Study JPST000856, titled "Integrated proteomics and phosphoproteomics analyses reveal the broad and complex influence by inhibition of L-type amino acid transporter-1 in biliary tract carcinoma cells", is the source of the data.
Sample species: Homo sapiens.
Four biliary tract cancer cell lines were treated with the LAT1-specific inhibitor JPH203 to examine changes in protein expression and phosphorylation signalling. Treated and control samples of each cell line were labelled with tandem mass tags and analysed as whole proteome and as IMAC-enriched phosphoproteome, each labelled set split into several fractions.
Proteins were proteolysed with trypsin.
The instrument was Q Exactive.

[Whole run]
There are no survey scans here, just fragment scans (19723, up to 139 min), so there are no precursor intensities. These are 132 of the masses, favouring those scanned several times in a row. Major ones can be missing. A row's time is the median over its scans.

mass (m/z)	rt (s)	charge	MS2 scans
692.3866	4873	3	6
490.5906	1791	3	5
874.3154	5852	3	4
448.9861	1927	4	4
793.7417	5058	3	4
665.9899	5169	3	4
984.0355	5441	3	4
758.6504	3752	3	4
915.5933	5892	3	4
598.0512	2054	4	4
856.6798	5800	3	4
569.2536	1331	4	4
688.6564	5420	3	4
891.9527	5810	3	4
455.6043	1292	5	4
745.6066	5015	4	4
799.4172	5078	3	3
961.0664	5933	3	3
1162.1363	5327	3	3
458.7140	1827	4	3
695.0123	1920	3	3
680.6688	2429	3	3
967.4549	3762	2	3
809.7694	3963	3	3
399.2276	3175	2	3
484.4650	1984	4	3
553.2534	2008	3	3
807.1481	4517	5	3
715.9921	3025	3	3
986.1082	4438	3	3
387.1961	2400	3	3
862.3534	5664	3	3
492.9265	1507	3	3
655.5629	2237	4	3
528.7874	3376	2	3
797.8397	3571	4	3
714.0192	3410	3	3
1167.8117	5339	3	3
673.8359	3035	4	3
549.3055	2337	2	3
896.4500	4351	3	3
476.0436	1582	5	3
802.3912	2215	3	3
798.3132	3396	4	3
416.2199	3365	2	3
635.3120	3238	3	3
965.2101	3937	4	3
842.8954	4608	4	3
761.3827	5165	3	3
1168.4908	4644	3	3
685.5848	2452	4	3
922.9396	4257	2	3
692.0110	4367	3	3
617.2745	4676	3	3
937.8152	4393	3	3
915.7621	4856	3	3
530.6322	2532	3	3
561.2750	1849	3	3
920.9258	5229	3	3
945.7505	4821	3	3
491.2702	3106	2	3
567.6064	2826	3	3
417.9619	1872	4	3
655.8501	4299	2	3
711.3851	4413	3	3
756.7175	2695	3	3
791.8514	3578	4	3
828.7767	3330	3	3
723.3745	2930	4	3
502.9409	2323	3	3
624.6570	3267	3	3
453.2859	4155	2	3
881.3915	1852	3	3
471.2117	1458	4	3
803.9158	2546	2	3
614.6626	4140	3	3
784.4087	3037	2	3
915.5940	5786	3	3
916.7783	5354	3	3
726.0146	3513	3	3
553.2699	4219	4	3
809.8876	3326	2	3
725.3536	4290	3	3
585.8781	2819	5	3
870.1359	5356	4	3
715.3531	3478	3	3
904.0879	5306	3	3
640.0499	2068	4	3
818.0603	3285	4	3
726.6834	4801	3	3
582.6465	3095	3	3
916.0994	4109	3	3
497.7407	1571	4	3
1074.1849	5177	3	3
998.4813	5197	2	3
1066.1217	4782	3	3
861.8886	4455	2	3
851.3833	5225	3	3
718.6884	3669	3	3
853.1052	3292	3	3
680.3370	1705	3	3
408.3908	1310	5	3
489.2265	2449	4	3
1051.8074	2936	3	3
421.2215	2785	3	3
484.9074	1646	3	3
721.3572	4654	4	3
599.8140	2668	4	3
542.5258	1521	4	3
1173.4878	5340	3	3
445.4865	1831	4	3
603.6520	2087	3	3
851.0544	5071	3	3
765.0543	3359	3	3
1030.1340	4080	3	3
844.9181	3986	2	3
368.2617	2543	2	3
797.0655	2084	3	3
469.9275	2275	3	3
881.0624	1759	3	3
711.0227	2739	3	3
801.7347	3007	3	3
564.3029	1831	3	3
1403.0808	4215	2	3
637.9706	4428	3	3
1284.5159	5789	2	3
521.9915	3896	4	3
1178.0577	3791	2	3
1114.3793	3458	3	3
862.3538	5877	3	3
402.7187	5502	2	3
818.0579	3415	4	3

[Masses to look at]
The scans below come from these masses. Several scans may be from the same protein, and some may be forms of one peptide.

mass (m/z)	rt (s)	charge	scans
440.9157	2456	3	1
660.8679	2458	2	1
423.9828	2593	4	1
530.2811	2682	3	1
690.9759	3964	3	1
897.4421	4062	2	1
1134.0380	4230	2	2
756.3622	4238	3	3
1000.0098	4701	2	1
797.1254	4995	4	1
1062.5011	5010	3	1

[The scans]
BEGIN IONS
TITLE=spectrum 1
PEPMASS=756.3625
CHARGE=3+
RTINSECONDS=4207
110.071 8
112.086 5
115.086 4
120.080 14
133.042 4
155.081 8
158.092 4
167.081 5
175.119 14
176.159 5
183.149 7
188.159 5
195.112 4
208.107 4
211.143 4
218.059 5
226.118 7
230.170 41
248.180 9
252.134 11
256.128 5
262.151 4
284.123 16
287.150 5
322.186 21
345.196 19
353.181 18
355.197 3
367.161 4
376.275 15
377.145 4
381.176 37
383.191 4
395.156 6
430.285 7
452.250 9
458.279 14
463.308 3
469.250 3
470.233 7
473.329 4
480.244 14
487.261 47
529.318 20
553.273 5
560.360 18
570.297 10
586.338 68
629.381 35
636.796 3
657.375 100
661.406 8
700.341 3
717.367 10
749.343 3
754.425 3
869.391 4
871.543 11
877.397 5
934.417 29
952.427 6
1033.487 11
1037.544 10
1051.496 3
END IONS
Leading candidate: [+229.1629]-DLAGAPPGEVVGC[+57.0215]FT[+79.9663]PQSR - 99%
From: Plakophilin-3 (PKP3, Q9Y446)
Fragment ions: 112.09 is imm(R-NH3), 120.08 is imm(F), 133.04 is imm(C(cam)), 155.08 is int PG, 158.09 is y1-NH3, 175.12 is y1, 195.11 is int PP, 218.06 is int GC[+57.0215], 226.12 is int PQ, 230.17 is whole tag, 252.13 is int PPG, 262.15 is y2, 284.12 is int PGE, 345.20 is b1, 381.18 is int PPGE, 383.19 is int PGEV, 430.29 is a2, 458.28 is b2, 469.25 is y4-H2O, 470.23 is y4-NH3, 480.24 is int PPGEV, 487.26 is y4, 529.32 is b3, 570.30 is y5-H3PO4, 586.34 is b4, 629.38 is a5, 657.38 is b5, 717.37 is y6-H3PO4, 754.43 is b6, 877.40 is y7-H3PO4, 934.42 is y8-H3PO4, 1033.49 is y9-H3PO4, 1037.54 is b9

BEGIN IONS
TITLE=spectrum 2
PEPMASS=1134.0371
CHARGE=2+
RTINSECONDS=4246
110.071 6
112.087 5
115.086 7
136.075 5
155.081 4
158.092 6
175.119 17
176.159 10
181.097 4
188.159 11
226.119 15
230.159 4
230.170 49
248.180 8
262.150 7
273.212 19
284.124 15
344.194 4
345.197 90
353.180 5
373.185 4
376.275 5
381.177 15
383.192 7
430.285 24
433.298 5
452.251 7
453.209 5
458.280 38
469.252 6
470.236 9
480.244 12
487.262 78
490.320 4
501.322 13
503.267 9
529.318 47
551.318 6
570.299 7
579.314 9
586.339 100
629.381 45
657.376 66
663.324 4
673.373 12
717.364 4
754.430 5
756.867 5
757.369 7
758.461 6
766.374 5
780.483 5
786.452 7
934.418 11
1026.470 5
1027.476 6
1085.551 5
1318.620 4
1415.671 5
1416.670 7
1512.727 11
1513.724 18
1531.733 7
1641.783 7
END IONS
Same neutral mass as scan 1, at another charge. Shared peaks include scan 1's b2, b3, b4, b5, b6, y1, y2 and y4.
Leading candidate: [+229.1629]-DLAGAPPGEVVGC[+57.0215]FT[+79.9663]PQSR - 99%
From: Plakophilin-3 (PKP3, Q9Y446)
Fragment ions: 112.09 is imm(R-NH3), 155.08 is int PG, 158.09 is y1-NH3, 175.12 is y1, 226.12 is int PQ, 230.17 is whole tag, 262.15 is y2, 284.12 is int PGE, 345.20 is b1, 373.19 is y3-NH3, 381.18 is int PPGE, 383.19 is int PGEV, 430.29 is a2, 458.28 is b2, 469.25 is y4-H2O, 470.24 is y4-NH3, 480.24 is int PPGEV, 487.26 is y4, 501.32 is a3, 529.32 is b3, 570.30 is y5-H3PO4, 579.31 is int PPGEVV, 586.34 is b4, 629.38 is a5, 657.38 is b5, 717.36 is y6-H3PO4, 754.43 is b6, 756.87 is y14-H3PO4²⁺, 757.37 is y14-H3PO4²⁺ 13C, 934.42 is y8-H3PO4, 1318.62 is y12-H3PO4, 1415.67 is y13-H3PO4, 1416.67 is y13-H3PO4 13C, 1512.73 is y14-H3PO4, 1513.72 is y14-H3PO4 13C

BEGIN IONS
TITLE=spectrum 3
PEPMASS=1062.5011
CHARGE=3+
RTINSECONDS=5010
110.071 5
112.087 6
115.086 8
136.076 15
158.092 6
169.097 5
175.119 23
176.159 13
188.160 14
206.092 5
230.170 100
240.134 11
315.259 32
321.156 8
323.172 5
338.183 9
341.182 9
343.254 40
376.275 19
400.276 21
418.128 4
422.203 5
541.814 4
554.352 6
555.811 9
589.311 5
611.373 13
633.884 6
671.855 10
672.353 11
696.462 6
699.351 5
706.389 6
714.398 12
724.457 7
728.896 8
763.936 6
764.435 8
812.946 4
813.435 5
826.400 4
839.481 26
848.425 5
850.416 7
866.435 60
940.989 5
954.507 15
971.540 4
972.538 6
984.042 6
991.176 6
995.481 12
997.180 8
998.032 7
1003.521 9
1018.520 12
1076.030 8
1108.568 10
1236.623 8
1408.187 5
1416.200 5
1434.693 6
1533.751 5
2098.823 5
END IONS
Leading candidate: [+229.1629]-LGPGGLDDRYS[+79.9663]LVS[+79.9663]EQLEPAATSTYR isolated at M+1 - 85%; [+229.1629]-LGPGGLDDRY[+79.9663]SLVS[+79.9663]EQLEPAATSTYR isolated at M+1 - 10%
Localization is not certain.
From: Plakophilin-3 (PKP3, Q9Y446)
Fragment ions (best match): 112.09 is imm(R-NH3), 136.08 is imm(Y), 158.09 is y1-NH3, 169.10 is int PA, 175.12 is y1, 230.17 is whole tag, 240.13 is int PAA, 315.26 is a1, 321.16 is y2-NH3, 338.18 is y2, 341.18 is int PAAT, 343.25 is b1, 400.28 is b2, 422.20 is y3-NH3, 554.35 is b4, 555.81 is b9²⁺, 611.37 is b5, 671.86 is b11-H3PO4²⁺, 672.35 is b11-H3PO4²⁺ 13C, 696.46 is a6, 724.46 is b6, 839.48 is b7, 848.43 is y8-H2O, 866.44 is y8, 954.51 is b8, 995.48 is y9, 1108.57 is y10, 1236.62 is y11, 1434.69 is y13-H3PO4, 1533.75 is y14-H3PO4

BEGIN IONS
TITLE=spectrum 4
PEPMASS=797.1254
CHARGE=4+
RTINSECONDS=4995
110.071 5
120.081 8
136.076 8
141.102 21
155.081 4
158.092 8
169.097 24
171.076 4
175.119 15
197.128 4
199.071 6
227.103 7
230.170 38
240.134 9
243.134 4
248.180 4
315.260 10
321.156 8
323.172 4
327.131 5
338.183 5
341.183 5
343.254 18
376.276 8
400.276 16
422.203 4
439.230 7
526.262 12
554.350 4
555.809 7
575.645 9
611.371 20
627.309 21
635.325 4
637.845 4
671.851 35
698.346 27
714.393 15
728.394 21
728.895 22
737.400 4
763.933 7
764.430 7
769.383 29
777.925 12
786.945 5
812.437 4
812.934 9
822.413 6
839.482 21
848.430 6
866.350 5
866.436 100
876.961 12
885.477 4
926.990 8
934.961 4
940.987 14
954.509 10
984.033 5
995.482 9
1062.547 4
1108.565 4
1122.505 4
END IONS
Leading candidate: [+229.1629]-LGPGGLDDRYS[+79.9663]LVS[+79.9663]EQLEPAATSTYR isolated at M+1 - 99%
From: Plakophilin-3 (PKP3, Q9Y446)
Fragment ions: 136.08 is imm(Y), 141.10 is int PA-CO, 155.08 is int GP, 158.09 is y1-NH3, 169.10 is int PA, 175.12 is y1, 227.10 is int EP, 230.17 is whole tag, 240.13 is int PAA, 243.13 is int LE, 315.26 is a1, 321.16 is y2-NH3, 338.18 is y2, 341.18 is int PAAT, 343.25 is b1, 400.28 is b2, 422.20 is y3-NH3, 439.23 is y3, 526.26 is y4, 554.35 is b4, 555.81 is b9²⁺, 611.37 is b5, 627.31 is y5, 671.85 is b11-H3PO4²⁺, 698.35 is y6, 728.39 is b12-H3PO4²⁺, 728.90 is b12-H3PO4²⁺ 13C, 769.38 is y7, 777.93 is b13-H3PO4²⁺, 839.48 is b7, 848.43 is y8-H2O, 866.44 is y8, 954.51 is b8, 995.48 is y9, 1108.57 is y10

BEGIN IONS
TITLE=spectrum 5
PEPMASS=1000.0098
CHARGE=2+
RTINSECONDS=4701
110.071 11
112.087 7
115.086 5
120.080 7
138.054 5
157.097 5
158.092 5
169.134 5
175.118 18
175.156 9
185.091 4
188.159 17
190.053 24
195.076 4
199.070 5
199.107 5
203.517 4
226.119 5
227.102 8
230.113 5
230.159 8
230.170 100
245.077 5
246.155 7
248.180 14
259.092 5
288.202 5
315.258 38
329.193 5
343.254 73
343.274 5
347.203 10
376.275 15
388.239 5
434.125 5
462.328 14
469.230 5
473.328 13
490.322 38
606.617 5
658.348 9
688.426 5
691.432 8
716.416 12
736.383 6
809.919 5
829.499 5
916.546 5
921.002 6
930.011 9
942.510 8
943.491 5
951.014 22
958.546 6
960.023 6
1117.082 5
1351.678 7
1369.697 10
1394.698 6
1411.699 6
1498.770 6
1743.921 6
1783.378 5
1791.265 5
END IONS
Leading candidate: [+229.1629]-LFPELEERS[+79.9663]LETAR - 60%; [+229.1629]-LFPELEERSLET[+79.9663]AR - 35%
Localization is not certain.
From: Pecanex-like protein 3 (PCNX3, Q9H6A9)
Fragment ions (best match): 112.09 is imm(R-NH3), 120.08 is imm(F), 158.09 is y1-NH3, 175.12 is y1, 230.17 is whole tag, 246.16 is y2, 315.26 is a1, 329.19 is y3-H2O, 343.25 is b1, 347.20 is y3, 462.33 is a2, 469.23 is int PELE, 490.32 is b2, 658.35 is y6-H3PO4, 688.43 is a4, 716.42 is b4, 829.50 is b5, 943.49 is y8-H3PO4, 951.01 is precursor-H3PO4²⁺, 958.55 is b6

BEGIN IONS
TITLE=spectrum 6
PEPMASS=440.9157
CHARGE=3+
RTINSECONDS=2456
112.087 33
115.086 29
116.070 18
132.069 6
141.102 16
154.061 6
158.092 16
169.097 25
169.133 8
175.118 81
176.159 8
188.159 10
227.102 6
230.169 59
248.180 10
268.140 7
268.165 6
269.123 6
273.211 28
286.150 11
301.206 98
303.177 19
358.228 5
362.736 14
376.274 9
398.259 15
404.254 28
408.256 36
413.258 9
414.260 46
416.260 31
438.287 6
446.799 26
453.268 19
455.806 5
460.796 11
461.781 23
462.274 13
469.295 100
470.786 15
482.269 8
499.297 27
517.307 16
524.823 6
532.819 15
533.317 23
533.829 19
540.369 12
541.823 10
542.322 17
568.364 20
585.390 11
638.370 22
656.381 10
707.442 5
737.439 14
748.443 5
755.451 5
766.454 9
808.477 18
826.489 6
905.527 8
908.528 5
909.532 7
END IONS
Leading candidate: [+229.1629]-APAVRT[+79.9663]LQR - 99%
From: Plakophilin-3 (PKP3, Q9Y446)
Fragment ions: 112.09 is imm(R-NH3), 141.10 is int PA-CO, 158.09 is y1-NH3, 169.10 is int PA, 175.12 is y1, 230.17 is whole tag, 268.17 is int PAV, 273.21 is a1, 286.15 is y2-NH3, 301.21 is b1, 303.18 is y2, 362.74 is b5²⁺, 398.26 is b2, 404.25 is b6-H3PO4²⁺, 408.26 is precursor-H3PO4³⁺, 413.26 is y7-H3PO4²⁺, 416.26 is y3, 460.80 is b7-H3PO4²⁺, 461.78 is y8-H3PO4²⁺, 469.30 is b3, 499.30 is y4-H3PO4, 524.82 is b8-H3PO4²⁺, 540.37 is a4, 568.36 is b4, 707.44 is b5-NH3

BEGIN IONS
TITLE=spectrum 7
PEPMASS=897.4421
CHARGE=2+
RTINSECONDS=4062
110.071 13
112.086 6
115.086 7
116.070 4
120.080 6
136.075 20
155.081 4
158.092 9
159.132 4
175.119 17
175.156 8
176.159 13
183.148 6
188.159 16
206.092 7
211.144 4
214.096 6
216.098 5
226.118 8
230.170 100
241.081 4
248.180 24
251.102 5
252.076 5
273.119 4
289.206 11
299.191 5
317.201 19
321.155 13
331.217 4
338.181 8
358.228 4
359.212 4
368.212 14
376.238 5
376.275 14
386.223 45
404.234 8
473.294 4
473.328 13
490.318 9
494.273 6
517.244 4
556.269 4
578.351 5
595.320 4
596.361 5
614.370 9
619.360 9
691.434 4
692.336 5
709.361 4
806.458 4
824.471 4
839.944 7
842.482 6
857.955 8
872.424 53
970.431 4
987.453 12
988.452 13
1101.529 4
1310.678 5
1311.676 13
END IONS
Leading candidate: [+229.1629]-SS[+79.9663]PLLN[+0.9840]YNTGVYR - 90%
From: Protein FAM83B (FAM83B, Q5T0W9)
Fragment ions: 112.09 is imm(R-NH3), 136.08 is imm(Y), 158.09 is y1-NH3, 175.12 is y1, 230.17 is whole tag, 273.12 is int NTG, 289.21 is a1, 317.20 is b1, 321.16 is y2-NH3, 338.18 is y2, 386.22 is b2-H3PO4, 494.27 is y4, 595.32 is y5, 596.36 is b4-H3PO4, 692.34 is y6-NH3, 709.36 is y6, 824.47 is b6-H3PO4, 872.42 is y7, 970.43 is y8-NH3, 987.45 is y8, 988.45 is y8 13C, 1310.68 is y11

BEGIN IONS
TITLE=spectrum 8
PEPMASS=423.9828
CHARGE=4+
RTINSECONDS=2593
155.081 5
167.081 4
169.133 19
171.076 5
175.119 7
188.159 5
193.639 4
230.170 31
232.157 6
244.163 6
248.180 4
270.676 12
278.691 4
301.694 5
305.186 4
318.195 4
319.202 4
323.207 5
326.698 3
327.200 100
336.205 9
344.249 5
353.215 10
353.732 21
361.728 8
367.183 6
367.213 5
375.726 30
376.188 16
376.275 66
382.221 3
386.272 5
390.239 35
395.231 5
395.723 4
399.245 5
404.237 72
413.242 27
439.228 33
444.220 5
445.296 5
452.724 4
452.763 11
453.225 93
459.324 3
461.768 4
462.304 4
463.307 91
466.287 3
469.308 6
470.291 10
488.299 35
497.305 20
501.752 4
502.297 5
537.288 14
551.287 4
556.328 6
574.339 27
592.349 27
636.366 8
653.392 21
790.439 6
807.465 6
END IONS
Leading candidate: [+229.1629]-RTPS[+79.9663]PGPVESK[+229.1629] - 98%
From: Protein FAM83B (FAM83B, Q5T0W9)
Fragment ions: 155.08 is int PG, 193.64 is b1²⁺, 230.17 is whole tag, 232.16 is y2²⁺, 244.16 is b2²⁺, 327.20 is b4-H3PO4²⁺, 367.18 is b4-H2O²⁺, 375.73 is b5-H3PO4²⁺, 376.19 is b4²⁺, 376.28 is y1, 386.27 is b1, 404.24 is b6-H3PO4²⁺, 444.22 is b6-H2O²⁺, 445.30 is y2-H2O, 452.76 is b7-H3PO4²⁺, 453.23 is b6²⁺, 459.32 is a2, 463.31 is y2, 469.31 is b2-H2O, 470.29 is b2-NH3, 501.75 is b7²⁺, 502.30 is b8-H3PO4²⁺, 551.29 is b8²⁺, 574.34 is y3-H2O, 592.35 is y3, 653.39 is b4-H3PO4, 807.47 is b6-H3PO4

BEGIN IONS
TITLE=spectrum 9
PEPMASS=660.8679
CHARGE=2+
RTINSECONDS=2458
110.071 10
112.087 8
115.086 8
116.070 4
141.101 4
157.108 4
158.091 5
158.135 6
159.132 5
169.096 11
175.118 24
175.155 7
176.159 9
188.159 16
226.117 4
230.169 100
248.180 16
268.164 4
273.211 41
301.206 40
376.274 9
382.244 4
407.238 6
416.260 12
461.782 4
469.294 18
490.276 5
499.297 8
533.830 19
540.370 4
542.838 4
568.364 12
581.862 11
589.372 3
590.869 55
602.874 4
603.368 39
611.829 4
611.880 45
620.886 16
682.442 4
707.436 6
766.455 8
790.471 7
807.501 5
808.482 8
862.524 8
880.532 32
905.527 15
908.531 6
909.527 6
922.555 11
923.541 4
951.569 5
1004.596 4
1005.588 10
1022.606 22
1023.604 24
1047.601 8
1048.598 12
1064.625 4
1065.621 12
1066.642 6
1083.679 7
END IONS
Same neutral mass as scan 6, in a different charge state and at about the same time. Shared peaks include scan 6's b1, b3, b4, y1 and y3.
Leading candidate: [+229.1629]-APAVRT[+79.9663]LQR - 90%
From: Plakophilin-3 (PKP3, Q9Y446)
Fragment ions: 112.09 is imm(R-NH3), 157.11 is y1-H2O, 158.09 is y1-NH3, 175.12 is y1, 230.17 is whole tag, 268.16 is int PAV, 273.21 is a1, 301.21 is b1, 416.26 is y3, 461.78 is y8-H3PO4²⁺, 469.29 is b3, 499.30 is y4-H3PO4, 540.37 is a4, 568.36 is b4, 611.88 is precursor-H3PO4²⁺, 707.44 is b5-NH3, 807.50 is b6-H3PO4, 922.56 is y8-H3PO4

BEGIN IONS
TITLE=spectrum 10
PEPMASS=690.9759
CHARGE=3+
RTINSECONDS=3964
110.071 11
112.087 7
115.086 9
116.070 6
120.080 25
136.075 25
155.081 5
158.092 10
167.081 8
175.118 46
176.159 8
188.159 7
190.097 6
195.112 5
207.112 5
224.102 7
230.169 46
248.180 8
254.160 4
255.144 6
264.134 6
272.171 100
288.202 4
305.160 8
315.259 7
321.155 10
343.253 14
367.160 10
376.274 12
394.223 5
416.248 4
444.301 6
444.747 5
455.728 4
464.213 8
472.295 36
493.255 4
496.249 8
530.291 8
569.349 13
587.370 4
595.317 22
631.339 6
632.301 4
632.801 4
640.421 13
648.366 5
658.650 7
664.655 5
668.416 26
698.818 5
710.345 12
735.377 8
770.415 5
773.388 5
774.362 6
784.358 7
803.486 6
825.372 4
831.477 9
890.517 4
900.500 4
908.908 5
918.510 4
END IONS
Leading candidate: [+229.1629]-WNTRES[+79.9663]YDDVSSFR - 95%
From: Probable rRNA-processing protein EBP2 (EBNA1BP2, Q99848)
Fragment ions: 112.09 is imm(R-NH3), 120.08 is imm(F), 136.08 is imm(Y), 158.09 is y1-NH3, 175.12 is y1, 230.17 is whole tag, 305.16 is y2-NH3, 394.22 is b4²⁺, 416.25 is b1, 493.26 is b6-H3PO4²⁺, 496.25 is y4, 530.29 is b2, 595.32 is y5, 631.34 is b3, 632.30 is b8-H3PO4²⁺, 632.80 is b8-H3PO4²⁺ 13C, 710.35 is y6, 770.42 is b4-NH3, 825.37 is y7

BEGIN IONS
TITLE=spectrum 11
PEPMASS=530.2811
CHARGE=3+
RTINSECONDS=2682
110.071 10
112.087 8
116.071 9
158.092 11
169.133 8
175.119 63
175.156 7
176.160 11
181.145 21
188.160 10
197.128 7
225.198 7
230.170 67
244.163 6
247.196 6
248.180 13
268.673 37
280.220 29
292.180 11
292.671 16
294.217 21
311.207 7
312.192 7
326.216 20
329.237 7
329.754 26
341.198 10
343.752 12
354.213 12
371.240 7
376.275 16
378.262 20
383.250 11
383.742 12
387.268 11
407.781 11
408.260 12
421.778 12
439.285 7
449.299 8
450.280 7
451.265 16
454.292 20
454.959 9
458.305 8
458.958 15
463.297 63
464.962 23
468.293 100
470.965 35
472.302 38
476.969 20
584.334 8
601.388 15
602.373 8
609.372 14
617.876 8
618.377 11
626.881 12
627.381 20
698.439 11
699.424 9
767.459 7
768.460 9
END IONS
Leading candidate: [+229.1629]-K[+229.1629]VS[+79.9663]ST[+79.9663]PPVR - 55%; [+229.1629]-K[+229.1629]VSS[+79.9663]T[+79.9663]PPVR - 40%
Localization is not certain.
From: Pecanex-like protein 3 (PCNX3, Q9H6A9)
Fragment ions (best match): 112.09 is imm(R-NH3), 158.09 is y1-NH3, 175.12 is y1, 230.17 is whole tag, 294.22 is b1²⁺, 343.75 is b2²⁺, 354.21 is y3-NH3, 371.24 is y3, 378.26 is b3-H3PO4²⁺, 421.78 is b4-H3PO4²⁺, 450.28 is y4-H2O, 451.27 is y4-NH3, 468.29 is y4

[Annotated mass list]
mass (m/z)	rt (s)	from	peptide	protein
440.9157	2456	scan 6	[+229.1629]-APAVRT[+79.9663]LQR	PKP3
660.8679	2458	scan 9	[+229.1629]-APAVRT[+79.9663]LQR	PKP3
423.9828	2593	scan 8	[+229.1629]-RTPS[+79.9663]PGPVESK[+229.1629]	FAM83B
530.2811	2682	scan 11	[+229.1629]-K[+229.1629]VS[+79.9663]ST[+79.9663]PPVR (site uncertain)	PCNX3
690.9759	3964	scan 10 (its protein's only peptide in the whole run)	[+229.1629]-WNTRES[+79.9663]YDDVSSFR	EBNA1BP2 (rests on one peptide)
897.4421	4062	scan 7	[+229.1629]-SS[+79.9663]PLLN[+0.9840]YNTGVYR	FAM83B
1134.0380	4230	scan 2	[+229.1629]-DLAGAPPGEVVGC[+57.0215]FT[+79.9663]PQSR	PKP3
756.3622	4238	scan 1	[+229.1629]-DLAGAPPGEVVGC[+57.0215]FT[+79.9663]PQSR	PKP3
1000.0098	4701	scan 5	[+229.1629]-LFPELEERS[+79.9663]LETAR (site uncertain)	PCNX3
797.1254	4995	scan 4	[+229.1629]-LGPGGLDDRYS[+79.9663]LVS[+79.9663]EQLEPAATSTYR isolated at M+1	PKP3
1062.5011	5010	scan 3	[+229.1629]-LGPGGLDDRYS[+79.9663]LVS[+79.9663]EQLEPAATSTYR isolated at M+1 (site uncertain)	PKP3

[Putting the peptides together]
- Scans 1, 2, 3, 4, 6 and 9: 3 peptides of Plakophilin-3 (PKP3, Q9Y446). These scans cover residues 186-211, 245-253 and 557-575 of its 797 residues.
- Scans 5 and 11: 2 peptides of Pecanex-like protein 3 (PCNX3, Q9H6A9). These scans cover residues 125-133 and 1017-1030 of its 2034 residues.
- Scans 7 and 8: 2 peptides of Protein FAM83B (FAM83B, Q5T0W9). These scans cover residues 866-876 and 975-987 of its 1011 residues.